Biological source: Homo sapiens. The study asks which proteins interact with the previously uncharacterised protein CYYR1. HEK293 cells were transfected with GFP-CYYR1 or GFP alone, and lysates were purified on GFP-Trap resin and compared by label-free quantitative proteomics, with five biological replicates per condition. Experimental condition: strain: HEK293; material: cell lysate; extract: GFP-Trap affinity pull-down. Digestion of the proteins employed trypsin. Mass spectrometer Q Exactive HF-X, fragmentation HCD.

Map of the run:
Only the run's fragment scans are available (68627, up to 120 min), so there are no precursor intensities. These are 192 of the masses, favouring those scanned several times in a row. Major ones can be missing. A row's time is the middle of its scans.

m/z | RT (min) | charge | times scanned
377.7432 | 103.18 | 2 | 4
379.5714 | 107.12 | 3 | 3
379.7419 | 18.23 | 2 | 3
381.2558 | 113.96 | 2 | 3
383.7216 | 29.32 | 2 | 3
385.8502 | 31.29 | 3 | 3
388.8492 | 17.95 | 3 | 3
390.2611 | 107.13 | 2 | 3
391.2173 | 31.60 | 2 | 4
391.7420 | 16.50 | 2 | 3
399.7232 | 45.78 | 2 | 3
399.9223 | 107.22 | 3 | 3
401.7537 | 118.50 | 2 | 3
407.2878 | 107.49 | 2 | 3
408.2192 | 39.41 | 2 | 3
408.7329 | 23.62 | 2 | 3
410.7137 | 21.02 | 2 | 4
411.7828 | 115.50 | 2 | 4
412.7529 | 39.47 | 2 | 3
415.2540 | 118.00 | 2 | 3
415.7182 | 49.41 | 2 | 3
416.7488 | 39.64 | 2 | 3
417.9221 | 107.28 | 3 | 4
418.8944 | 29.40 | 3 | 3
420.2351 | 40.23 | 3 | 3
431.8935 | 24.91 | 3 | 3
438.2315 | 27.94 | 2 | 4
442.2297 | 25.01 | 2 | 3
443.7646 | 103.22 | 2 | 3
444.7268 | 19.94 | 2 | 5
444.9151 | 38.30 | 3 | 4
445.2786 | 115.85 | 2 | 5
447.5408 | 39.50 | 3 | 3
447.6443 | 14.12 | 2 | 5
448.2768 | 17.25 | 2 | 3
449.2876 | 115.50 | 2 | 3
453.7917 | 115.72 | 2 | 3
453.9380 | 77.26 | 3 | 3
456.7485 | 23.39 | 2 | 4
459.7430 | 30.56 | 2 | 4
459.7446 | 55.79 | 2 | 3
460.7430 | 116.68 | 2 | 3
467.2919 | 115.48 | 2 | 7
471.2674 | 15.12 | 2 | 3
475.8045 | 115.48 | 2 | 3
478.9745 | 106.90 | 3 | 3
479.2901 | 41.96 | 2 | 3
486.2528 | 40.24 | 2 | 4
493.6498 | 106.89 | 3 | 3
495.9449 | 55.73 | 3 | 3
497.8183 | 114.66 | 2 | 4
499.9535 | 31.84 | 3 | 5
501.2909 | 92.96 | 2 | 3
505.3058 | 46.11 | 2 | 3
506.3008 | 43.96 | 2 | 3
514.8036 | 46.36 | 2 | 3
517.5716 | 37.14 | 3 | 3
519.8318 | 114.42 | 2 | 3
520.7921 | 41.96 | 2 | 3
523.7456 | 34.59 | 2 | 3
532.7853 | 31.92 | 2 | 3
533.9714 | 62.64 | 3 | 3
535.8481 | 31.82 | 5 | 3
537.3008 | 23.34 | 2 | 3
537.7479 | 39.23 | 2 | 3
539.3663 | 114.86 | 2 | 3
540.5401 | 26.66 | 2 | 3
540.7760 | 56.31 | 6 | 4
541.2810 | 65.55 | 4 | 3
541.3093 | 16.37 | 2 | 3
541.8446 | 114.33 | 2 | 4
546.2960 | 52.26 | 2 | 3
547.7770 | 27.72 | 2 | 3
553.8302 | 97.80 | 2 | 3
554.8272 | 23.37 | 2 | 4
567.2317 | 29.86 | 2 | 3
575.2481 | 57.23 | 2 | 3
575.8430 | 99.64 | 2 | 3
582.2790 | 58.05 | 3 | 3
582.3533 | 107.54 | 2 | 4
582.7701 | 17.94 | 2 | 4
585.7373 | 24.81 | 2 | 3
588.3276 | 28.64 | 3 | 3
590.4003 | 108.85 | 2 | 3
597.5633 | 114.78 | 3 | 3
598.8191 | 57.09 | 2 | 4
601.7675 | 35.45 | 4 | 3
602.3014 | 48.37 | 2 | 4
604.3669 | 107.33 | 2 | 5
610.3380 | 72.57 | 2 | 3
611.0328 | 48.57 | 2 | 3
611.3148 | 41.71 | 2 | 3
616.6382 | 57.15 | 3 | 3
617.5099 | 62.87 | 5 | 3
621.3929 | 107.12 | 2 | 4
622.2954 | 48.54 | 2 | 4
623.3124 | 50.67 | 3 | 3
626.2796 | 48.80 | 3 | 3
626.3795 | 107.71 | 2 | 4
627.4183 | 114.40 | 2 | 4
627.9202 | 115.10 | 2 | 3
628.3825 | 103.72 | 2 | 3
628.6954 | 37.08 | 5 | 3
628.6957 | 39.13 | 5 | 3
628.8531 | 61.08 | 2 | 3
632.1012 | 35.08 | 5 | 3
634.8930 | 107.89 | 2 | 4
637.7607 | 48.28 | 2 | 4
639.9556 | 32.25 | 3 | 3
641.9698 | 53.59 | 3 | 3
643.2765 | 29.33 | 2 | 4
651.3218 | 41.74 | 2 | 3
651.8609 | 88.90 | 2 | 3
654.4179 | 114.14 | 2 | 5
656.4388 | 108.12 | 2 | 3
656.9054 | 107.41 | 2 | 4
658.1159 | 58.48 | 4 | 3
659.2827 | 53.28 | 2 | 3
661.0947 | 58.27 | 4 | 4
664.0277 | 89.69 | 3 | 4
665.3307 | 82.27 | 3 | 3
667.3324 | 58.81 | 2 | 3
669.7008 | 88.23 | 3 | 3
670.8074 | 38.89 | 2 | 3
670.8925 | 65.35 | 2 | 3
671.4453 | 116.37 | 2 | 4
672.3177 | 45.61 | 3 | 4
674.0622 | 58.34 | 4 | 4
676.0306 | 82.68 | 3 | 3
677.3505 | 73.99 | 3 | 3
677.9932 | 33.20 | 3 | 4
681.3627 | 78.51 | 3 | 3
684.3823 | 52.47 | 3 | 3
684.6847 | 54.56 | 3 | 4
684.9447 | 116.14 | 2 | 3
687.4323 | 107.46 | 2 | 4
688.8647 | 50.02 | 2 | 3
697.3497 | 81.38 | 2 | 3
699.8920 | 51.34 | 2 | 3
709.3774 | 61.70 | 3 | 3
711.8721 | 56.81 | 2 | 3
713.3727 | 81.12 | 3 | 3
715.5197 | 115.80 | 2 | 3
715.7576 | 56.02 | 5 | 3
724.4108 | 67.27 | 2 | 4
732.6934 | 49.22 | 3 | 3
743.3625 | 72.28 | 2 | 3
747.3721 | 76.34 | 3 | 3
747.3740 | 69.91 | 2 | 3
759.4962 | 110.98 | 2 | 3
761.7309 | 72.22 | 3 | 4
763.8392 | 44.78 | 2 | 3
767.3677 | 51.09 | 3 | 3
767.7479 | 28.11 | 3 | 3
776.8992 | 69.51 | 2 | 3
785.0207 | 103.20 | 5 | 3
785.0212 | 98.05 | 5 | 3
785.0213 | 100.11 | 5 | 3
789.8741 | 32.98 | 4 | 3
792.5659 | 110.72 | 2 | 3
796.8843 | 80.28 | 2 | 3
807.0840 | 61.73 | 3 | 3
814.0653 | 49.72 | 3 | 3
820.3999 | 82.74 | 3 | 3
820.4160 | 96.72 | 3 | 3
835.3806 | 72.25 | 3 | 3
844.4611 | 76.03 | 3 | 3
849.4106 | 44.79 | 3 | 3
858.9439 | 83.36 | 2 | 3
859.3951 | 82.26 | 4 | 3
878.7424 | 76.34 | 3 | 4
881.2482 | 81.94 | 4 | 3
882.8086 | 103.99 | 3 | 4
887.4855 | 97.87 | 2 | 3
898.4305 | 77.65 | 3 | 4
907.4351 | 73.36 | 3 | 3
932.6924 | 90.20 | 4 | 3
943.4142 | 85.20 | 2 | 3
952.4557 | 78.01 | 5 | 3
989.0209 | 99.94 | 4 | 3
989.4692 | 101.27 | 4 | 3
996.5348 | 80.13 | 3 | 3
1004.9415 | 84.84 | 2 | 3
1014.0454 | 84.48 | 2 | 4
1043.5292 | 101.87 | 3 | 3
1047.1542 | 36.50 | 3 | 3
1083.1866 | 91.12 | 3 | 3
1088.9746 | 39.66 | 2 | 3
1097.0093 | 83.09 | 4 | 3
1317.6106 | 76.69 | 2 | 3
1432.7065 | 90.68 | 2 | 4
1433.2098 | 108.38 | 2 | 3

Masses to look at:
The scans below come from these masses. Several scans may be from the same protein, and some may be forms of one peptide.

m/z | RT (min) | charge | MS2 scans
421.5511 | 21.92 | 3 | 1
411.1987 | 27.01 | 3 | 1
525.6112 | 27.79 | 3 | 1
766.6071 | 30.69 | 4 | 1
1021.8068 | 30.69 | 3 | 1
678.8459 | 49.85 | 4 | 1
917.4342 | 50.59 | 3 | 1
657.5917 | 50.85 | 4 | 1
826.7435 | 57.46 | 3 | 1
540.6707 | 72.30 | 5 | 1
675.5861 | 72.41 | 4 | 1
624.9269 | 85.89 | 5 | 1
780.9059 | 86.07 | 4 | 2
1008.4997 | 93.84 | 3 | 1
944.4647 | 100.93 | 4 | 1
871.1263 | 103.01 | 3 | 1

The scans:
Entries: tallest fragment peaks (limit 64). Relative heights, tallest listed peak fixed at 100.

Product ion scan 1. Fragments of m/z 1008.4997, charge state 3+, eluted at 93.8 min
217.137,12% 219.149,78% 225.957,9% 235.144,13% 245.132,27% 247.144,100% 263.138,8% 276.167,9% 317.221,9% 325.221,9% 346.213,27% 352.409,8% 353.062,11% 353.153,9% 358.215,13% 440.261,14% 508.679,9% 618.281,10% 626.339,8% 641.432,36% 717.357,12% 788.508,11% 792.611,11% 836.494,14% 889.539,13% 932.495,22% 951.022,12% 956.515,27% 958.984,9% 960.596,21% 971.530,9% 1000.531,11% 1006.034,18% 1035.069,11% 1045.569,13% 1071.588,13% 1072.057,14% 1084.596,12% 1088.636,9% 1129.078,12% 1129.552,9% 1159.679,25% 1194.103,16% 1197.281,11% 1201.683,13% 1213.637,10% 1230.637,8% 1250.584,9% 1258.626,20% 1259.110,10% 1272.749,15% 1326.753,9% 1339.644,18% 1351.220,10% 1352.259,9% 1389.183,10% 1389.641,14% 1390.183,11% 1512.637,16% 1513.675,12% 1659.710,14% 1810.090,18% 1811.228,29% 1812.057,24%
Sequence: FVVYEEDMFSDQNFLAQATFPVKGLK, probability 99%
From: 1-phosphatidylinositol 4,5-bisphosphate phosphodiesterase gamma-1 (PLCG1, P19174)
Labelled peaks:
217.137,12% [?] 219.149,78% [a2] 225.957,9% [?] 235.144,13% [int. VY-CO] 245.132,27% [?] 247.144,100% [b2] 263.138,8% [int. VY] 276.167,9% [?] 317.221,9% [y3] 325.221,9% [int. PVK] 346.213,27% [b3] 352.409,8% [?] 353.062,11% [?] 353.153,9% [?] 358.215,13% [?] 440.261,14% [?] 508.679,9% [?] 618.281,10% [?] 626.339,8% [?] 641.432,36% [y6] 717.357,12% [?] 788.508,11% [y7] 792.611,11% [?] 836.494,14% [?] 889.539,13% [y8] 932.495,22% [y17++] 951.022,12% [?] 956.515,27% [?] 958.984,9% [?] 960.596,21% [y9] 971.530,9% [?] 1000.531,11% [?] 1006.034,18% [y18++] 1035.069,11% [?] 1045.569,13% [?] 1071.588,13% [?] 1072.057,14% [?] 1084.596,12% [?] 1088.636,9% [y10] 1129.078,12% [y20++] 1129.552,9% [?] 1159.679,25% [y11] 1194.103,16% [?] 1197.281,11% [?] 1201.683,13% [?] 1213.637,10% [?] 1230.637,8% [?] 1250.584,9% [?] 1258.626,20% [?] 1259.110,10% [?] 1272.749,15% [y12] 1326.753,9% [?] 1339.644,18% [y23++] 1351.220,10% [?] 1352.259,9% [?] 1389.183,10% [y24++] 1389.641,14% [?] 1390.183,11% [?] 1512.637,16% [?] 1513.675,12% [?] 1659.710,14% [?] 1810.090,18% [?] 1811.228,29% [?] 1812.057,24% [?]

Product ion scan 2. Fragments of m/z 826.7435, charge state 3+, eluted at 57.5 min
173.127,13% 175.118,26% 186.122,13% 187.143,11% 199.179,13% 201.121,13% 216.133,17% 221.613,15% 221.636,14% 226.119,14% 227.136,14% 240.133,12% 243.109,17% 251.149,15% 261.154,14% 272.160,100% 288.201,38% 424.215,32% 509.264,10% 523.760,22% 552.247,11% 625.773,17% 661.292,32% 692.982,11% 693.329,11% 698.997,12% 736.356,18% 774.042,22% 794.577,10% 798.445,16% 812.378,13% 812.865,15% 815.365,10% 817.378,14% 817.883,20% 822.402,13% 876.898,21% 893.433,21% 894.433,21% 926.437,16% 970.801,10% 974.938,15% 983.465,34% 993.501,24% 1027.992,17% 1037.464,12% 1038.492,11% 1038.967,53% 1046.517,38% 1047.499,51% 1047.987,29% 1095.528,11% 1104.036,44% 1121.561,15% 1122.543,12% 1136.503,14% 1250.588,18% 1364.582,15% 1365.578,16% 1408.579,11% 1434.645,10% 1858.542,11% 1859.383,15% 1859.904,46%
Sequence: SAIIQNVEKQEGGWWRGDYGGK, probability 90%
From: 1-phosphatidylinositol 4,5-bisphosphate phosphodiesterase gamma-1 (PLCG1, P19174)
Labelled peaks:
173.127,13% [?] 175.118,26% [?] 186.122,13% [y2-H2O] 187.143,11% [?] 199.179,13% [?] 201.121,13% [?] 216.133,17% [?] 221.613,15% [?] 221.636,14% [?] 226.119,14% [?] 227.136,14% [?] 240.133,12% [?] 243.109,17% [?] 251.149,15% [?] 261.154,14% [y3] 272.160,100% [b3] 288.201,38% [?] 424.215,32% [y4] 509.264,10% [?] 523.760,22% [?] 552.247,11% [?] 625.773,17% [?] 661.292,32% [?] 692.982,11% [?] 693.329,11% [?] 698.997,12% [?] 736.356,18% [y19+++] 774.042,22% [?] 794.577,10% [?] 798.445,16% [?] 812.378,13% [y14++] 812.865,15% [?] 815.365,10% [?] 817.378,14% [?] 817.883,20% [?] 822.402,13% [?] 876.898,21% [y15++] 893.433,21% [?] 894.433,21% [?] 926.437,16% [y16++] 970.801,10% [?] 974.938,15% [y17-NH3++] 983.465,34% [y17++] 993.501,24% [?] 1027.992,17% [b18++] 1037.464,12% [?] 1038.492,11% [y18-H2O++] 1038.967,53% [y18-NH3++] 1046.517,38% [?] 1047.499,51% [y18++] 1047.987,29% [?] 1095.528,11% [y19-NH3++] 1104.036,44% [y19++] 1121.561,15% [?] 1122.543,12% [?] 1136.503,14% [?] 1250.588,18% [?] 1364.582,15% [?] 1365.578,16% [?] 1408.579,11% [?] 1434.645,10% [?] 1858.542,11% [?] 1859.383,15% [?] 1859.904,46% [?]

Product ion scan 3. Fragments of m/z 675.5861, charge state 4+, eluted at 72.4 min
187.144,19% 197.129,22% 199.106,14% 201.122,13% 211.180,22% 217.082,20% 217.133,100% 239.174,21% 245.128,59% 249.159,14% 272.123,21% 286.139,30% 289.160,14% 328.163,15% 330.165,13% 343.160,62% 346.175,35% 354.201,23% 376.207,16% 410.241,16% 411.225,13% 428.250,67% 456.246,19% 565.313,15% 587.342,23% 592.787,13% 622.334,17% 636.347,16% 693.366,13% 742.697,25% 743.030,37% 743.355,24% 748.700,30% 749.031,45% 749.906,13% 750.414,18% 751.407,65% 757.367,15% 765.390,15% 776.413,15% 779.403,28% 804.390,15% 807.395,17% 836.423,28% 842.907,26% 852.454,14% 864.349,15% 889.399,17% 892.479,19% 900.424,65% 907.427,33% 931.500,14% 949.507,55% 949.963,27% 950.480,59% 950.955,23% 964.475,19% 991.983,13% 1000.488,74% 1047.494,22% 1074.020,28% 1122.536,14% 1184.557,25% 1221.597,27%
Sequence: GLDGIPFTVDATSQIHCIEDFHRK, probability 99%
From: Thyroid receptor-interacting protein 6 (TRIP6, Q15654)
Labelled peaks:
187.144,19% [?] 197.129,22% [?] 199.106,14% [?] 201.122,13% [?] 211.180,22% [?] 217.082,20% [?] 217.133,100% [?] 239.174,21% [?] 245.128,59% [?] 249.159,14% [?] 272.123,21% [?] 286.139,30% [b3] 289.160,14% [?] 328.163,15% [int. PFT-H2O] 330.165,13% [?] 343.160,62% [b4] 346.175,35% [int. PFT] 354.201,23% [?] 376.207,16% [?] 410.241,16% [?] 411.225,13% [?] 428.250,67% [a5] 456.246,19% [b5] 565.313,15% [?] 587.342,23% [y4] 592.787,13% [y9++] 622.334,17% [?] 636.347,16% [?] 693.366,13% [?] 742.697,25% [?] 743.030,37% [?] 743.355,24% [?] 748.700,30% [y19+++] 749.031,45% [y19+++ iso1] 749.906,13% [?] 750.414,18% [?] 751.407,65% [?] 757.367,15% [?] 765.390,15% [?] 776.413,15% [?] 779.403,28% [?] 804.390,15% [?] 807.395,17% [y13++] 836.423,28% [?] 842.907,26% [y14++] 852.454,14% [?] 864.349,15% [?] 889.399,17% [?] 892.479,19% [?] 900.424,65% [y15++] 907.427,33% [?] 931.500,14% [?] 949.507,55% [?] 949.963,27% [y16++] 950.480,59% [?] 950.955,23% [?] 964.475,19% [?] 991.983,13% [y17-NH3++] 1000.488,74% [y17++] 1047.494,22% [y8] 1074.020,28% [y18++] 1122.536,14% [y19++] 1184.557,25% [y9] 1221.597,27% [?]
Probably co-isolated: VGDFGDAINWPTPGEIAHK/3 at m/z 675.33, with b3 at 272.123, y7 at 751.407, y8 at 852.454, b9 at 889.399, y9 at 949.507

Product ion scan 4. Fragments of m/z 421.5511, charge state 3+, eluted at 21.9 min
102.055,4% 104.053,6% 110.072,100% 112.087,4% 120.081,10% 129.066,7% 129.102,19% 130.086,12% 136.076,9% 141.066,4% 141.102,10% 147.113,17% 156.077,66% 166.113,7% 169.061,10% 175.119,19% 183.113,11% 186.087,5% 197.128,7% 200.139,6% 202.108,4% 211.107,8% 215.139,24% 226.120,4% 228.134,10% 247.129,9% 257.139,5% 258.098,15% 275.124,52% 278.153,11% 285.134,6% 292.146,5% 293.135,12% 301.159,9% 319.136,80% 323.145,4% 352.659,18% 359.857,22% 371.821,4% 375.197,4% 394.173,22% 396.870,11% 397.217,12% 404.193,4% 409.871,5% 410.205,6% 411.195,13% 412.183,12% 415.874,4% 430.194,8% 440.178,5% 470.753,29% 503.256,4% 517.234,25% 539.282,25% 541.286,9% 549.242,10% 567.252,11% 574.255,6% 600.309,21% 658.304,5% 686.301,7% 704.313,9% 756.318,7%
Sequence: GQHFYAVERR, probability 99%
From: Thyroid receptor-interacting protein 6 (TRIP6, Q15654)
Labelled peaks:
102.055,4% [E immonium] 104.053,6% [?] 110.072,100% [H immonium] 112.087,4% [R-NH3 immonium] 120.081,10% [F immonium] 129.066,7% [?] 129.102,19% [?] 130.086,12% [?] 136.076,9% [Y immonium] 141.066,4% [?] 141.102,10% [?] 147.113,17% [?] 156.077,66% [?] 166.113,7% [y2++] 169.061,10% [b2-NH3] 175.119,19% [y1] 183.113,11% [?] 186.087,5% [b2] 197.128,7% [?] 200.139,6% [?] 202.108,4% [?] 211.107,8% [?] 215.139,24% [?] 226.120,4% [?] 228.134,10% [?] 247.129,9% [?] 257.139,5% [?] 258.098,15% [?] 275.124,52% [?] 278.153,11% [?] 285.134,6% [?] 292.146,5% [?] 293.135,12% [?] 301.159,9% [?] 319.136,80% [?] 323.145,4% [b3] 352.659,18% [b6++] 359.857,22% [y8+++] 371.821,4% [?] 375.197,4% [?] 394.173,22% [?] 396.870,11% [?] 397.217,12% [y6++] 404.193,4% [?] 409.871,5% [?] 410.205,6% [?] 411.195,13% [?] 412.183,12% [?] 415.874,4% [parent-NH3+++] 430.194,8% [?] 440.178,5% [?] 470.753,29% [y7++] 503.256,4% [?] 517.234,25% [?] 539.282,25% [y8++] 541.286,9% [?] 549.242,10% [?] 567.252,11% [?] 574.255,6% [?] 600.309,21% [?] 658.304,5% [?] 686.301,7% [b6-H2O] 704.313,9% [b6] 756.318,7% [?]

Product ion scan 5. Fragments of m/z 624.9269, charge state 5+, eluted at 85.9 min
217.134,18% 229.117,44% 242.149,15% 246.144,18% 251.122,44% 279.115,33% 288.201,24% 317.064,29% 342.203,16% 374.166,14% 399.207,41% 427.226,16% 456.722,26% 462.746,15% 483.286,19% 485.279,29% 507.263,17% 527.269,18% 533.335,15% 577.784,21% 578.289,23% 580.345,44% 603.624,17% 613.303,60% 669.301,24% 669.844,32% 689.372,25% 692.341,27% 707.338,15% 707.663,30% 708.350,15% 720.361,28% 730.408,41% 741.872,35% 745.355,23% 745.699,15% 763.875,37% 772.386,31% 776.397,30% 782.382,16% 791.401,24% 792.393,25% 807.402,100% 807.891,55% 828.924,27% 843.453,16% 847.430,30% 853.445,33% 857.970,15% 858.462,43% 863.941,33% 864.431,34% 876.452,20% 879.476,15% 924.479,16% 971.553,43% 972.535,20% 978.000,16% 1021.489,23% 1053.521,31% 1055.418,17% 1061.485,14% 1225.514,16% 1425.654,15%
Sequence: GGLRPGSLDAEIDLLSSTLAELN[+0.9840]GGRGHASR, probability 40%
From: Thyroid receptor-interacting protein 6 (TRIP6, Q15654), if the peptide is right
Labelled peaks:
217.134,18% [?] 229.117,44% [?] 242.149,15% [?] 246.144,18% [?] 251.122,44% [?] 279.115,33% [?] 288.201,24% [?] 317.064,29% [?] 342.203,16% [int. IDL] 374.166,14% [?] 399.207,41% [y8++] 427.226,16% [b9++] 456.722,26% [y9++] 462.746,15% [b10++] 483.286,19% [?] 485.279,29% [?] 507.263,17% [?] 527.269,18% [y5] 533.335,15% [?] 577.784,21% [y11++] 578.289,23% [y11++ iso1] 580.345,44% [?] 603.624,17% [?] 613.303,60% [y12++] 669.301,24% [?] 669.844,32% [y13++] 689.372,25% [?] 692.341,27% [?] 707.338,15% [?] 707.663,30% [?] 708.350,15% [?] 720.361,28% [y14++] 730.408,41% [?] 741.872,35% [?] 745.355,23% [?] 745.699,15% [?] 763.875,37% [y15++] 772.386,31% [?] 776.397,30% [?] 782.382,16% [?] 791.401,24% [?] 792.393,25% [?] 807.402,100% [y16++] 807.891,55% [?] 828.924,27% [?] 843.453,16% [?] 847.430,30% [?] 853.445,33% [b9] 857.970,15% [?] 858.462,43% [?] 863.941,33% [y17++] 864.431,34% [?] 876.452,20% [?] 879.476,15% [?] 924.479,16% [b10] 971.553,43% [?] 972.535,20% [?] 978.000,16% [y19++] 1021.489,23% [?] 1053.521,31% [b11] 1055.418,17% [?] 1061.485,14% [?] 1225.514,16% [?] 1425.654,15% [?]

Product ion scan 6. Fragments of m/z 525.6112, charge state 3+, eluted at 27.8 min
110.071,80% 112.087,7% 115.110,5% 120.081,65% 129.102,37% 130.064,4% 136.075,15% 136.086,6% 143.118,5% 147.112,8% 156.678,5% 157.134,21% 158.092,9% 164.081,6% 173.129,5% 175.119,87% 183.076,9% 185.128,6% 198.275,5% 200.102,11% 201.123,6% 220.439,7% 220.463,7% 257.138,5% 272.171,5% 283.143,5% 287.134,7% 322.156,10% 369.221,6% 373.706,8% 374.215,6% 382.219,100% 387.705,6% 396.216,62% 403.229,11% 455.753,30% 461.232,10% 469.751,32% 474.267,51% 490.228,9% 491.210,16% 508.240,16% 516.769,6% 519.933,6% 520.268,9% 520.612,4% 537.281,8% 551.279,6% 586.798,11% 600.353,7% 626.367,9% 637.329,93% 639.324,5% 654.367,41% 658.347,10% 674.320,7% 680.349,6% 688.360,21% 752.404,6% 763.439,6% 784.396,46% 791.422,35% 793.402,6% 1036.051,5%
Sequence: AQLRGQHFYAVER, probability 99%
From: Thyroid receptor-interacting protein 6 (TRIP6, Q15654)
Labelled peaks:
110.071,80% [H immonium] 112.087,7% [R-NH3 immonium] 115.110,5% [?] 120.081,65% [F immonium] 129.102,37% [?] 130.064,4% [?] 136.075,15% [Y immonium] 136.086,6% [?] 143.118,5% [?] 147.112,8% [?] 156.678,5% [?] 157.134,21% [?] 158.092,9% [y1-NH3] 164.081,6% [?] 173.129,5% [?] 175.119,87% [y1] 183.076,9% [b2-NH3] 185.128,6% [?] 198.275,5% [?] 200.102,11% [b2] 201.123,6% [?] 220.439,7% [?] 220.463,7% [?] 257.138,5% [?] 272.171,5% [?] 283.143,5% [?] 287.134,7% [y2-NH3] 322.156,10% [?] 369.221,6% [?] 373.706,8% [?] 374.215,6% [?] 382.219,100% [?] 387.705,6% [b7-NH3++] 396.216,62% [b7++] 403.229,11% [y3] 455.753,30% [?] 461.232,10% [y7++] 469.751,32% [b8++] 474.267,51% [y4] 490.228,9% [?] 491.210,16% [?] 508.240,16% [?] 516.769,6% [?] 519.933,6% [parent-NH3+++] 520.268,9% [parent-NH3+++ iso1] 520.612,4% [?] 537.281,8% [?] 551.279,6% [b9++] 586.798,11% [b10++] 600.353,7% [?] 626.367,9% [?] 637.329,93% [y5] 639.324,5% [?] 654.367,41% [b6] 658.347,10% [?] 674.320,7% [?] 680.349,6% [?] 688.360,21% [y11++] 752.404,6% [?] 763.439,6% [?] 784.396,46% [y6] 791.422,35% [b7] 793.402,6% [?] 1036.051,5% [?]

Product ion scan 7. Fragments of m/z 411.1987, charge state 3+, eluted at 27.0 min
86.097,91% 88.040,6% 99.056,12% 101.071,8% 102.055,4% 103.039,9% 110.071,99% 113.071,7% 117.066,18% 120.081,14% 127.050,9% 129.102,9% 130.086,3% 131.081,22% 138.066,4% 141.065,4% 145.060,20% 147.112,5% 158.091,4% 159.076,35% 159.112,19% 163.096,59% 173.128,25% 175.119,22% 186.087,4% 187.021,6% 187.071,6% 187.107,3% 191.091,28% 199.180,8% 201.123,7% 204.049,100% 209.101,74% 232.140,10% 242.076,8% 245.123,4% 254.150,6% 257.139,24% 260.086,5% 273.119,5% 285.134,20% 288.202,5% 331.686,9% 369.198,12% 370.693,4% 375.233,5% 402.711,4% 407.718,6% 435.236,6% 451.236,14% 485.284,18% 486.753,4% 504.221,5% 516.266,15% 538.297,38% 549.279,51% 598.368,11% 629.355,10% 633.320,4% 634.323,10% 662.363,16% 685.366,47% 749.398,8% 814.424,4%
Sequence: GSDASGQLFHGR, probability 99%
From: 1-phosphatidylinositol 4,5-bisphosphate phosphodiesterase gamma-1 (PLCG1, P19174)
Labelled peaks:
86.097,91% [L/I immonium] 88.040,6% [D immonium] 99.056,12% [?] 101.071,8% [Q immonium] 102.055,4% [?] 103.039,9% [?] 110.071,99% [H immonium] 113.071,7% [?] 117.066,18% [a2] 120.081,14% [F immonium] 127.050,9% [b2-H2O] 129.102,9% [?] 130.086,3% [?] 131.081,22% [?] 138.066,4% [?] 141.065,4% [?] 145.060,20% [b2] 147.112,5% [?] 158.091,4% [y1-NH3] 159.076,35% [?] 159.112,19% [?] 163.096,59% [?] 173.128,25% [?] 175.119,22% [y1] 186.087,4% [?] 187.021,6% [?] 187.071,6% [?] 187.107,3% [?] 191.091,28% [?] 199.180,8% [?] 201.123,7% [?] 204.049,100% [?] 209.101,74% [?] 232.140,10% [y2] 242.076,8% [b3-H2O] 245.123,4% [?] 254.150,6% [?] 257.139,24% [?] 260.086,5% [b3] 273.119,5% [int. SGQ] 285.134,20% [?] 288.202,5% [?] 331.686,9% [?] 369.198,12% [y3] 370.693,4% [y6-NH3++] 375.233,5% [?] 402.711,4% [?] 407.718,6% [y7++] 435.236,6% [?] 451.236,14% [y8++] 485.284,18% [?] 486.753,4% [y9++] 504.221,5% [?] 516.266,15% [y4] 538.297,38% [?] 549.279,51% [?] 598.368,11% [?] 629.355,10% [y5] 633.320,4% [?] 634.323,10% [?] 662.363,16% [?] 685.366,47% [?] 749.398,8% [?] 814.424,4% [y7]
Probably co-isolated: ASINM[+15.9949]LR/2 at m/z 410.72, with b2 at 159.076, y2 at 288.202, y3 at 435.236, y4 at 549.279, y5 at 662.363, y6 at 749.398

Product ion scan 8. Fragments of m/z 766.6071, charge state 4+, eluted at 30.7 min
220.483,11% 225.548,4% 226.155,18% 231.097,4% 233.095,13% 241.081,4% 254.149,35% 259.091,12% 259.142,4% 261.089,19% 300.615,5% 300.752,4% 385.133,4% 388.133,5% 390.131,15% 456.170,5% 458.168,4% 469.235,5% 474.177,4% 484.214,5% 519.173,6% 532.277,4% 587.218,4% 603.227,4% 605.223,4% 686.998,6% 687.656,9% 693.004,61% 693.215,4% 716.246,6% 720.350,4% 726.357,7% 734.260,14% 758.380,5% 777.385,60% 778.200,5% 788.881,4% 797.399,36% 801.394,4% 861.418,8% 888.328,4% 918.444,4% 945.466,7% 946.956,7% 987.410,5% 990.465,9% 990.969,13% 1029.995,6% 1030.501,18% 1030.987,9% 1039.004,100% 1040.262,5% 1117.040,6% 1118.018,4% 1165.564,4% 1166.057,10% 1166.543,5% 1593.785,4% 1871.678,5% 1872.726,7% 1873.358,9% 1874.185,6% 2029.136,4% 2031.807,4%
Sequence: MEEESGAPGVPSGNGAPGPKGEGERPAQNEK, probability 90%
From: Heterogeneous nuclear ribonucleoprotein M (HNRNPM, P52272)
Labelled peaks:
220.483,11% [?] 225.548,4% [?] 226.155,18% [int. PK] 231.097,4% [int. EE-CO] 233.095,13% [a2] 241.081,4% [int. EE-H2O] 254.149,35% [int. PGV] 259.091,12% [int. EE] 259.142,4% [?] 261.089,19% [b2] 300.615,5% [?] 300.752,4% [?] 385.133,4% [?] 388.133,5% [int. EEE] 390.131,15% [b3] 456.170,5% [?] 458.168,4% [?] 469.235,5% [int. PKGEG] 474.177,4% [?] 484.214,5% [int. PSGNGA] 519.173,6% [b4] 532.277,4% [?] 587.218,4% [?] 603.227,4% [?] 605.223,4% [?] 686.998,6% [?] 687.656,9% [?] 693.004,61% [y21+++] 693.215,4% [?] 716.246,6% [b7-H2O] 720.350,4% [y13++] 726.357,7% [?] 734.260,14% [b7] 758.380,5% [?] 777.385,60% [y24+++] 778.200,5% [?] 788.881,4% [y15-NH3++] 797.399,36% [y15++] 801.394,4% [?] 861.418,8% [y17++] 888.328,4% [b9] 918.444,4% [y18++] 945.466,7% [?] 946.956,7% [y19++] 987.410,5% [b10] 990.465,9% [y20++] 990.969,13% [y20++ iso1] 1029.995,6% [y21-H2O++] 1030.501,18% [y21-NH3++] 1030.987,9% [?] 1039.004,100% [y21++] 1040.262,5% [?] 1117.040,6% [y23++] 1118.018,4% [?] 1165.564,4% [y24++] 1166.057,10% [y24++ iso1] 1166.543,5% [?] 1593.785,4% [y15] 1871.678,5% [?] 1872.726,7% [?] 1873.358,9% [?] 1874.185,6% [?] 2029.136,4% [?] 2031.807,4% [?]

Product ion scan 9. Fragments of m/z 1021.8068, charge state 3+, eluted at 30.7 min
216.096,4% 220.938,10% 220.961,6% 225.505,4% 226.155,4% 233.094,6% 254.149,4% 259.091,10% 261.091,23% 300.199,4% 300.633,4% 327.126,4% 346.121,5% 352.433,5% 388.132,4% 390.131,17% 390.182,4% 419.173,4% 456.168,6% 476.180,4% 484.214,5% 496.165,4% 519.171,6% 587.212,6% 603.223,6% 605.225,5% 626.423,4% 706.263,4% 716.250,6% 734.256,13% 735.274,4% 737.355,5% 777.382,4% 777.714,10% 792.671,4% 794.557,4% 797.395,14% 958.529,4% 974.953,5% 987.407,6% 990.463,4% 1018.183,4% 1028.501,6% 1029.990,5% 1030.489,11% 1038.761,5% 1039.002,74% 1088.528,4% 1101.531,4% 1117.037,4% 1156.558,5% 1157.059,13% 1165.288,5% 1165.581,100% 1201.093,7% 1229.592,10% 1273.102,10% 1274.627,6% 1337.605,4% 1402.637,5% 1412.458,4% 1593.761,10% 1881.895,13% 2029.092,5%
The same neutral mass as scan 8, at another charge and at about the same time. Recurring here: that scan's b7, b10, y15, y15++, y20++, y21++, y23++ and y24++.
Sequence: MEEESGAPGVPSGNGAPGPKGEGERPAQNEK, probability 90%
From: Heterogeneous nuclear ribonucleoprotein M (HNRNPM, P52272)
Labelled peaks:
216.096,4% [int. SGA] 220.938,10% [?] 220.961,6% [?] 225.505,4% [?] 226.155,4% [int. PK] 233.094,6% [a2] 254.149,4% [int. PGV] 259.091,10% [int. EE] 261.091,23% [b2] 300.199,4% [?] 300.633,4% [?] 327.126,4% [?] 346.121,5% [int. EES] 352.433,5% [?] 388.132,4% [int. EEE] 390.131,17% [b3] 390.182,4% [?] 419.173,4% [?] 456.168,6% [?] 476.180,4% [?] 484.214,5% [int. PSGNGA] 496.165,4% [?] 519.171,6% [b4] 587.212,6% [?] 603.223,6% [?] 605.225,5% [?] 626.423,4% [?] 706.263,4% [a7] 716.250,6% [b7-H2O] 734.256,13% [b7] 735.274,4% [?] 737.355,5% [?] 777.382,4% [?] 777.714,10% [?] 792.671,4% [?] 794.557,4% [?] 797.395,14% [y15++] 958.529,4% [?] 974.953,5% [?] 987.407,6% [b10] 990.463,4% [y20++] 1018.183,4% [?] 1028.501,6% [y9] 1029.990,5% [y21-H2O++] 1030.489,11% [y21-NH3++] 1038.761,5% [?] 1039.002,74% [y21++] 1088.528,4% [y22++] 1101.531,4% [?] 1117.037,4% [y23++] 1156.558,5% [y24-H2O++] 1157.059,13% [y24-NH3++] 1165.288,5% [?] 1165.581,100% [y24++] 1201.093,7% [y25++] 1229.592,10% [y26++] 1273.102,10% [y27++] 1274.627,6% [?] 1337.605,4% [b28++] 1402.637,5% [?] 1412.458,4% [?] 1593.761,10% [y15] 1881.895,13% [?] 2029.092,5% [?]

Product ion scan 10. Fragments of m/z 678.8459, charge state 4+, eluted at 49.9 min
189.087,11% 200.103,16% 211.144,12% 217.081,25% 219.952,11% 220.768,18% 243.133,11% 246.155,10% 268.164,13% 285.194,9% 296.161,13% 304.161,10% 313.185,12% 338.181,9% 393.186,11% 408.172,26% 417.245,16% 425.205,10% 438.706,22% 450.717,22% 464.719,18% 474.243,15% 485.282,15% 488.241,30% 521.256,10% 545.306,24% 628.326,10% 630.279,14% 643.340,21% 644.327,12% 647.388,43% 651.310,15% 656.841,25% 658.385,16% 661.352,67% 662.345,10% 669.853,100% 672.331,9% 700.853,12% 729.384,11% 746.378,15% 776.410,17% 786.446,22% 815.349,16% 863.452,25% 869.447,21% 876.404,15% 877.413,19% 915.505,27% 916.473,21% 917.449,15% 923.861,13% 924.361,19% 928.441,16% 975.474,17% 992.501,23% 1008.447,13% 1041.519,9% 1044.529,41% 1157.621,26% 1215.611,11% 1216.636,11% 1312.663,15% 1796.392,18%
Sequence: GRGGEHGPQVPLSQPPEDELDRLTK, probability 60%
From: Thyroid receptor-interacting protein 6 (TRIP6, Q15654), if the peptide is right
Labelled peaks:
189.087,11% [?] 200.103,16% [?] 211.144,12% [?] 217.081,25% [?] 219.952,11% [?] 220.768,18% [?] 243.133,11% [?] 246.155,10% [?] 268.164,13% [?] 285.194,9% [?] 296.161,13% [?] 304.161,10% [?] 313.185,12% [?] 338.181,9% [?] 393.186,11% [?] 408.172,26% [?] 417.245,16% [?] 425.205,10% [?] 438.706,22% [b9++] 450.717,22% [?] 464.719,18% [?] 474.243,15% [?] 485.282,15% [?] 488.241,30% [b10++] 521.256,10% [?] 545.306,24% [?] 628.326,10% [?] 630.279,14% [?] 643.340,21% [?] 644.327,12% [?] 647.388,43% [?] 651.310,15% [?] 656.841,25% [y11++] 658.385,16% [?] 661.352,67% [?] 662.345,10% [?] 669.853,100% [?] 672.331,9% [?] 700.853,12% [b14++] 729.384,11% [?] 746.378,15% [?] 776.410,17% [?] 786.446,22% [?] 815.349,16% [?] 863.452,25% [?] 869.447,21% [y15++] 876.404,15% [b9] 877.413,19% [?] 915.505,27% [?] 916.473,21% [?] 917.449,15% [?] 923.861,13% [?] 924.361,19% [?] 928.441,16% [?] 975.474,17% [b10] 992.501,23% [?] 1008.447,13% [?] 1041.519,9% [?] 1044.529,41% [?] 1157.621,26% [?] 1215.611,11% [y10] 1216.636,11% [?] 1312.663,15% [y11] 1796.392,18% [?]

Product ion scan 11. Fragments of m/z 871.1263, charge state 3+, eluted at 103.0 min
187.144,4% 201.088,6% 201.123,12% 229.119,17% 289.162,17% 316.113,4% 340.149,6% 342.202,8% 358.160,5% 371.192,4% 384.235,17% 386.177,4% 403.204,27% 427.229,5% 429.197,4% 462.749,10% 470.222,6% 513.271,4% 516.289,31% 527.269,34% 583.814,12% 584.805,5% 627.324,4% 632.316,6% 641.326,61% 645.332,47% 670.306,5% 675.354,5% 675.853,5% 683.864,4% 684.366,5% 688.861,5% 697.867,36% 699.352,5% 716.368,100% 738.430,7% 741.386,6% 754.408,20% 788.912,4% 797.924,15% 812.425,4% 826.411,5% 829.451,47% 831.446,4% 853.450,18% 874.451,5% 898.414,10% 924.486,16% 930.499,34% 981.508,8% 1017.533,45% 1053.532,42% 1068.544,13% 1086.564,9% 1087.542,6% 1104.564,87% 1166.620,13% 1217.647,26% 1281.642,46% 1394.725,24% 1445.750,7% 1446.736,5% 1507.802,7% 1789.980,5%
Sequence: GGLRPGSLDAEIDLLSSTLAELNGGR, probability 99%
From: Thyroid receptor-interacting protein 6 (TRIP6, Q15654)
Labelled peaks:
187.144,4% [?] 201.088,6% [int. AE] 201.123,12% [int. SL] 229.119,17% [int. LD] 289.162,17% [y3] 316.113,4% [int. DAE] 340.149,6% [int. EID-H2O] 342.202,8% [int. IDL] 358.160,5% [int. EID] 371.192,4% [?] 384.235,17% [b4] 386.177,4% [y4-NH3] 403.204,27% [y4] 427.229,5% [b9++] 429.197,4% [int. LDAE] 462.749,10% [b10++] 470.222,6% [int. PGSLD] 513.271,4% [?] 516.289,31% [y5] 527.269,34% [b11++] 583.814,12% [b12++] 584.805,5% [?] 627.324,4% [y6-H2O] 632.316,6% [b13-H2O++] 641.326,61% [b13++] 645.332,47% [y6] 670.306,5% [?] 675.354,5% [?] 675.853,5% [?] 683.864,4% [?] 684.366,5% [?] 688.861,5% [b14-H2O++] 697.867,36% [b14++] 699.352,5% [?] 716.368,100% [y7] 738.430,7% [b8] 741.386,6% [?] 754.408,20% [b15++] 788.912,4% [b16-H2O++] 797.924,15% [b16++] 812.425,4% [y8-NH3] 826.411,5% [?] 829.451,47% [y8] 831.446,4% [?] 853.450,18% [b9] 874.451,5% [?] 898.414,10% [?] 924.486,16% [b10] 930.499,34% [y9] 981.508,8% [?] 1017.533,45% [y10] 1053.532,42% [b11] 1068.544,13% [?] 1086.564,9% [?] 1087.542,6% [y11-NH3] 1104.564,87% [y11] 1166.620,13% [b12] 1217.647,26% [y12] 1281.642,46% [b13] 1394.725,24% [b14] 1445.750,7% [y14] 1446.736,5% [?] 1507.802,7% [b15] 1789.980,5% [?]

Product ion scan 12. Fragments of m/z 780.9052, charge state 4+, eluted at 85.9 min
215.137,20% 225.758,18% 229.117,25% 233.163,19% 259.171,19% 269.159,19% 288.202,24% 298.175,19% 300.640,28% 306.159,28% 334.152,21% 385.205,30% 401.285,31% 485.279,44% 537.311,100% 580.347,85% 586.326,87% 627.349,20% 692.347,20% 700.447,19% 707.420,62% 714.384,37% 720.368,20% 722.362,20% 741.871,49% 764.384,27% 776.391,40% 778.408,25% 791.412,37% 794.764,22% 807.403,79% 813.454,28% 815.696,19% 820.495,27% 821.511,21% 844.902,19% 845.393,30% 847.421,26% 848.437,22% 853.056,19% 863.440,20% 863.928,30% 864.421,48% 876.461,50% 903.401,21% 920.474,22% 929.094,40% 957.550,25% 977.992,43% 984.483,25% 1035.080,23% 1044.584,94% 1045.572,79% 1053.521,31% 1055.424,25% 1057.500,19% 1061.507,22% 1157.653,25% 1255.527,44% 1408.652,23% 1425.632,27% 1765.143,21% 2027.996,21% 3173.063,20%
Sequence: GGLRPGSLDAEIDLLSSTLAELN[+0.9840]GGRGHASR, probability 45%
From: Thyroid receptor-interacting protein 6 (TRIP6, Q15654), if the peptide is right
Labelled peaks:
215.137,20% [?] 225.758,18% [?] 229.117,25% [?] 233.163,19% [?] 259.171,19% [?] 269.159,19% [?] 288.202,24% [?] 298.175,19% [?] 300.640,28% [?] 306.159,28% [?] 334.152,21% [?] 385.205,30% [?] 401.285,31% [?] 485.279,44% [?] 537.311,100% [?] 580.347,85% [?] 586.326,87% [?] 627.349,20% [?] 692.347,20% [?] 700.447,19% [?] 707.420,62% [?] 714.384,37% [?] 720.368,20% [y14++] 722.362,20% [y7-H2O] 741.871,49% [?] 764.384,27% [?] 776.391,40% [parent-H2O++++] 778.408,25% [?] 791.412,37% [?] 794.764,22% [?] 807.403,79% [y16++] 813.454,28% [?] 815.696,19% [?] 820.495,27% [?] 821.511,21% [?] 844.902,19% [?] 845.393,30% [?] 847.421,26% [?] 848.437,22% [?] 853.056,19% [?] 863.440,20% [?] 863.928,30% [y17++] 864.421,48% [?] 876.461,50% [?] 903.401,21% [?] 920.474,22% [y18++] 929.094,40% [?] 957.550,25% [?] 977.992,43% [y19++] 984.483,25% [?] 1035.080,23% [?] 1044.584,94% [?] 1045.572,79% [?] 1053.521,31% [b11] 1055.424,25% [?] 1057.500,19% [?] 1061.507,22% [?] 1157.653,25% [?] 1255.527,44% [?] 1408.652,23% [?] 1425.632,27% [?] 1765.143,21% [?] 2027.996,21% [?] 3173.063,20% [?]

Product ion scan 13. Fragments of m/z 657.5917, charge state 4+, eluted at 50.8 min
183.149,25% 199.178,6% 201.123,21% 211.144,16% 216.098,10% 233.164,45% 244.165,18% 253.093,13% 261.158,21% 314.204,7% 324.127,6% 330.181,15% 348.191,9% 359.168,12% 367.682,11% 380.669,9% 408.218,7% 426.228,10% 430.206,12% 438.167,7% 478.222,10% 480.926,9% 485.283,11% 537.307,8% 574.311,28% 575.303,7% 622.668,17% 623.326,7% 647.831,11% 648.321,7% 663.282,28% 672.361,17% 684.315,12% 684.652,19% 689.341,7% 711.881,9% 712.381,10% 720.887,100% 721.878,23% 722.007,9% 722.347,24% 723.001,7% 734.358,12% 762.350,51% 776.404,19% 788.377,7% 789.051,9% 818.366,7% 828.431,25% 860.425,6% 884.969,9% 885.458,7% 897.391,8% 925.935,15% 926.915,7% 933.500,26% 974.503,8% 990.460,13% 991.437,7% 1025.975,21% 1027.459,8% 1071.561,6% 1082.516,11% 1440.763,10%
Sequence: GGEHGPQVPLSQPPEDELDRLTKK, probability 90%
From: Thyroid receptor-interacting protein 6 (TRIP6, Q15654)
Labelled peaks:
183.149,25% [?] 199.178,6% [?] 201.123,21% [?] 211.144,16% [?] 216.098,10% [a3] 233.164,45% [?] 244.165,18% [?] 253.093,13% [?] 261.158,21% [?] 314.204,7% [?] 324.127,6% [int. GEH] 330.181,15% [?] 348.191,9% [?] 359.168,12% [?] 367.682,11% [?] 380.669,9% [?] 408.218,7% [?] 426.228,10% [?] 430.206,12% [b9++] 438.167,7% [b5] 478.222,10% [?] 480.926,9% [y12+++] 485.283,11% [?] 537.307,8% [?] 574.311,28% [?] 575.303,7% [?] 622.668,17% [y16+++] 623.326,7% [?] 647.831,11% [?] 648.321,7% [?] 663.282,28% [b7] 672.361,17% [y11++] 684.315,12% [?] 684.652,19% [?] 689.341,7% [?] 711.881,9% [y12-H2O++] 712.381,10% [y12-H2O++ iso1] 720.887,100% [y12++] 721.878,23% [?] 722.007,9% [?] 722.347,24% [?] 723.001,7% [?] 734.358,12% [a8] 762.350,51% [b8] 776.404,19% [y13-NH3++] 788.377,7% [?] 789.051,9% [?] 818.366,7% [?] 828.431,25% [y14++] 860.425,6% [?] 884.969,9% [y15++] 885.458,7% [?] 897.391,8% [?] 925.935,15% [b18-NH3++] 926.915,7% [?] 933.500,26% [y16++] 974.503,8% [?] 990.460,13% [?] 991.437,7% [?] 1025.975,21% [?] 1027.459,8% [?] 1071.561,6% [?] 1082.516,11% [?] 1440.763,10% [y12]

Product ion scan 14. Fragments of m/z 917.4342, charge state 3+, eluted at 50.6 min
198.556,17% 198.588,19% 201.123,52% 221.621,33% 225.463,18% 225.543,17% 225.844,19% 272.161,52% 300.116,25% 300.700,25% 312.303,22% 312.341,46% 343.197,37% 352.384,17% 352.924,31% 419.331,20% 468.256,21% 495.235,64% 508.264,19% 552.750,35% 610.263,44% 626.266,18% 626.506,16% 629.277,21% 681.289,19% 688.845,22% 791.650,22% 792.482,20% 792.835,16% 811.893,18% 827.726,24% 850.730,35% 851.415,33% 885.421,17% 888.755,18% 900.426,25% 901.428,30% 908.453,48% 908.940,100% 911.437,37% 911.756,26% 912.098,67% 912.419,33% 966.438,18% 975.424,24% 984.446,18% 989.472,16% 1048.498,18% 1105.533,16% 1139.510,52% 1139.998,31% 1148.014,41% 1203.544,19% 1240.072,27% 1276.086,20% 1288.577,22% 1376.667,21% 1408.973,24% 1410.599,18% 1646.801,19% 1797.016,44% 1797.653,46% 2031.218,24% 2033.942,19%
Sequence: SLAALSQIAYQRNDDDEEEAARER, probability 90%
From: a variant or close relative of Caldesmon (CALD1, Q05682)
Labelled peaks:
198.556,17% [?] 198.588,19% [?] 201.123,52% [b2] 221.621,33% [?] 225.463,18% [?] 225.543,17% [?] 225.844,19% [?] 272.161,52% [b3] 300.116,25% [?] 300.700,25% [?] 312.303,22% [?] 312.341,46% [?] 343.197,37% [b4] 352.384,17% [?] 352.924,31% [?] 419.331,20% [?] 468.256,21% [?] 495.235,64% [y8++] 508.264,19% [?] 552.750,35% [y9++] 610.263,44% [y10++] 626.266,18% [?] 626.506,16% [?] 629.277,21% [?] 681.289,19% [?] 688.845,22% [?] 791.650,22% [?] 792.482,20% [?] 792.835,16% [?] 811.893,18% [?] 827.726,24% [?] 850.730,35% [y22+++] 851.415,33% [?] 885.421,17% [?] 888.755,18% [?] 900.426,25% [?] 901.428,30% [?] 908.453,48% [?] 908.940,100% [?] 911.437,37% [parent-H2O+++] 911.756,26% [parent-NH3+++] 912.098,67% [parent-NH3+++ iso1] 912.419,33% [?] 966.438,18% [?] 975.424,24% [y16-NH3++] 984.446,18% [?] 989.472,16% [y8] 1048.498,18% [?] 1105.533,16% [?] 1139.510,52% [y19-NH3++] 1139.998,31% [?] 1148.014,41% [y19++] 1203.544,19% [?] 1240.072,27% [y21++] 1276.086,20% [?] 1288.577,22% [b23++] 1376.667,21% [?] 1408.973,24% [?] 1410.599,18% [?] 1646.801,19% [b15] 1797.016,44% [?] 1797.653,46% [?] 2031.218,24% [?] 2033.942,19% [?]

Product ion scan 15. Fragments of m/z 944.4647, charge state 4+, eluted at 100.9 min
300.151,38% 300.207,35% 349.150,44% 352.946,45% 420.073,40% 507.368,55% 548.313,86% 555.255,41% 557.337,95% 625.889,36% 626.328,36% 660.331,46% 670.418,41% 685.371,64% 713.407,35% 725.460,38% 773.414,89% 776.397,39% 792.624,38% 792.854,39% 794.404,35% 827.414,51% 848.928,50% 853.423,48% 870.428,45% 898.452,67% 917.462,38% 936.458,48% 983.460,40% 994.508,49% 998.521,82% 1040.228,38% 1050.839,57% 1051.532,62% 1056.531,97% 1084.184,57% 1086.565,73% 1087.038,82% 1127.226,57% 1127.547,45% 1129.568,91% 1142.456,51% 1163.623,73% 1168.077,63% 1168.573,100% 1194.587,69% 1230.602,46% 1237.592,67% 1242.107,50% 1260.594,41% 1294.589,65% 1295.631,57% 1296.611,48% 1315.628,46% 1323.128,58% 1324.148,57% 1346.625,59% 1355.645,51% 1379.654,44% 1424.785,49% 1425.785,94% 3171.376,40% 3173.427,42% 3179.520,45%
Sequence: VQQEGQTVM[+15.9949]LGNSEFDSLVDLISYYEKHPLYR, probability 90%
From: 1-phosphatidylinositol 4,5-bisphosphate phosphodiesterase gamma-1 (PLCG1, P19174)
Labelled peaks:
300.151,38% [?] 300.207,35% [?] 349.150,44% [?] 352.946,45% [?] 420.073,40% [?] 507.368,55% [?] 548.313,86% [y4] 555.255,41% [?] 557.337,95% [?] 625.889,36% [?] 626.328,36% [?] 660.331,46% [?] 670.418,41% [?] 685.371,64% [y5] 713.407,35% [?] 725.460,38% [?] 773.414,89% [?] 776.397,39% [?] 792.624,38% [?] 792.854,39% [?] 794.404,35% [?] 827.414,51% [?] 848.928,50% [y13++] 853.423,48% [?] 870.428,45% [b8] 898.452,67% [y14++] 917.462,38% [?] 936.458,48% [?] 983.460,40% [?] 994.508,49% [?] 998.521,82% [y16++] 1040.228,38% [?] 1050.839,57% [?] 1051.532,62% [?] 1056.531,97% [?] 1084.184,57% [?] 1086.565,73% [?] 1087.038,82% [?] 1127.226,57% [?] 1127.547,45% [?] 1129.568,91% [y18++] 1142.456,51% [?] 1163.623,73% [?] 1168.077,63% [?] 1168.573,100% [?] 1194.587,69% [?] 1230.602,46% [?] 1237.592,67% [y20++] 1242.107,50% [?] 1260.594,41% [?] 1294.589,65% [?] 1295.631,57% [?] 1296.611,48% [?] 1315.628,46% [?] 1323.128,58% [y22++] 1324.148,57% [?] 1346.625,59% [?] 1355.645,51% [y10] 1379.654,44% [?] 1424.785,49% [?] 1425.785,94% [?] 3171.376,40% [?] 3173.427,42% [?] 3179.520,45% [?]

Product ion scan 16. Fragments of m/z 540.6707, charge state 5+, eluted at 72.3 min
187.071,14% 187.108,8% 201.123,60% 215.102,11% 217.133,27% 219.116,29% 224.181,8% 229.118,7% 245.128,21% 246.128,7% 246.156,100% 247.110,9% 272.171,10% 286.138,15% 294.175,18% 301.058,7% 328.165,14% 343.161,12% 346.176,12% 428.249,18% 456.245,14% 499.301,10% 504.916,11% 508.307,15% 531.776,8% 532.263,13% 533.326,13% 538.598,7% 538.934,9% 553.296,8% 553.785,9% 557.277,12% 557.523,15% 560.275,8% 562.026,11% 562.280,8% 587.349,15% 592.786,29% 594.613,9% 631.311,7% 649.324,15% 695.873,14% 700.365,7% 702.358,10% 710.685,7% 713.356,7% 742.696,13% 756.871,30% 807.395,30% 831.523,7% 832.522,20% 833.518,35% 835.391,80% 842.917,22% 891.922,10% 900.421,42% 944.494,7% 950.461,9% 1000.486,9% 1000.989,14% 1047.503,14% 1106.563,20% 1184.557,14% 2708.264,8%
The same neutral mass as scan 3, in a different charge state and at about the same time. The peaks in common include that scan's b5, y8, y9, y9++, y13++, y14++, y15++ and y17++.
Sequence: GLDGIPFTVDATSQIHCIEDFHRK, probability 99%
From: Thyroid receptor-interacting protein 6 (TRIP6, Q15654)
Labelled peaks:
187.071,14% [?] 187.108,8% [?] 201.123,60% [?] 215.102,11% [?] 217.133,27% [?] 219.116,29% [?] 224.181,8% [?] 229.118,7% [?] 245.128,21% [?] 246.128,7% [?] 246.156,100% [?] 247.110,9% [?] 272.171,10% [?] 286.138,15% [b3] 294.175,18% [y4++] 301.058,7% [?] 328.165,14% [int. PFT-H2O] 343.161,12% [b4] 346.176,12% [int. PFT] 428.249,18% [a5] 456.245,14% [b5] 499.301,10% [?] 504.916,11% [y12+++] 508.307,15% [?] 531.776,8% [?] 532.263,13% [?] 533.326,13% [?] 538.598,7% [y13+++] 538.934,9% [y13+++ iso1] 553.296,8% [b6] 553.785,9% [?] 557.277,12% [?] 557.523,15% [?] 560.275,8% [int. PFTVD] 562.026,11% [?] 562.280,8% [y14+++] 587.349,15% [?] 592.786,29% [y9++] 594.613,9% [?] 631.311,7% [int. PFTVDA] 649.324,15% [y10++] 695.873,14% [?] 700.365,7% [b7] 702.358,10% [y5] 710.685,7% [?] 713.356,7% [y11++] 742.696,13% [?] 756.871,30% [y12++] 807.395,30% [y13++] 831.523,7% [?] 832.522,20% [?] 833.518,35% [?] 835.391,80% [?] 842.917,22% [y14++] 891.922,10% [y15-NH3++] 900.421,42% [y15++] 944.494,7% [y7] 950.461,9% [?] 1000.486,9% [y17++] 1000.989,14% [y17++ iso1] 1047.503,14% [y8] 1106.563,20% [?] 1184.557,14% [y9] 2708.264,8% [?]

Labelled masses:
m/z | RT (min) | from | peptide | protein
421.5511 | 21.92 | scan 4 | GQHFYAVERR | TRIP6
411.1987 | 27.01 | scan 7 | GSDASGQLFHGR | PLCG1
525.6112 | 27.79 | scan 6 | AQLRGQHFYAVER | TRIP6
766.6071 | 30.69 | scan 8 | MEEESGAPGVPSGNGAPGPKGEGERPAQNEK | HNRNPM
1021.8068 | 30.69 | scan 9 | MEEESGAPGVPSGNGAPGPKGEGERPAQNEK | HNRNPM
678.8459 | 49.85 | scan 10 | GRGGEHGPQVPLSQPPEDELDRLTK (uncertain) | TRIP6, if the peptide is right
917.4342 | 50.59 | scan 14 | SLAALSQIAYQRNDDDEEEAARER | a variant or close relative of CALD1
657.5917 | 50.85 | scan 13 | GGEHGPQVPLSQPPEDELDRLTKK | TRIP6
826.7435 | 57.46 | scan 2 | SAIIQNVEKQEGGWWRGDYGGK | PLCG1
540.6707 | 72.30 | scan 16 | GLDGIPFTVDATSQIHCIEDFHRK | TRIP6
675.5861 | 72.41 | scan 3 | GLDGIPFTVDATSQIHCIEDFHRK | TRIP6
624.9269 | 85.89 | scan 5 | GGLRPGSLDAEIDLLSSTLAELN[+0.9840]GGRGHASR (only a guess) | TRIP6, if the peptide is right
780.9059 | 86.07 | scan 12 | GGLRPGSLDAEIDLLSSTLAELN[+0.9840]GGRGHASR (only a guess) | TRIP6, if the peptide is right
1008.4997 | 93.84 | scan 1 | FVVYEEDMFSDQNFLAQATFPVKGLK | PLCG1
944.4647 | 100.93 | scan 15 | VQQEGQTVM[+15.9949]LGNSEFDSLVDLISYYEKHPLYR | PLCG1
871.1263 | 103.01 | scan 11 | GGLRPGSLDAEIDLLSSTLAELNGGR | TRIP6

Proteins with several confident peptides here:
- Scans 1, 2, 7 and 15: 4 peptides of 1-phosphatidylinositol 4,5-bisphosphate phosphodiesterase gamma-1 (PLCG1, P19174). These scans cover residues 717-748, 815-836, 1159-1184 and 1232-1243 of its 1290 residues.
- Scans 3, 4, 6, 11, 13 and 16: 5 peptides of Thyroid receptor-interacting protein 6 (TRIP6, Q15654). These scans cover residues 86-111, 239-262, 312-325 and 371-394 of its 476 residues. Scans 5, 10 and 12 may belong here too.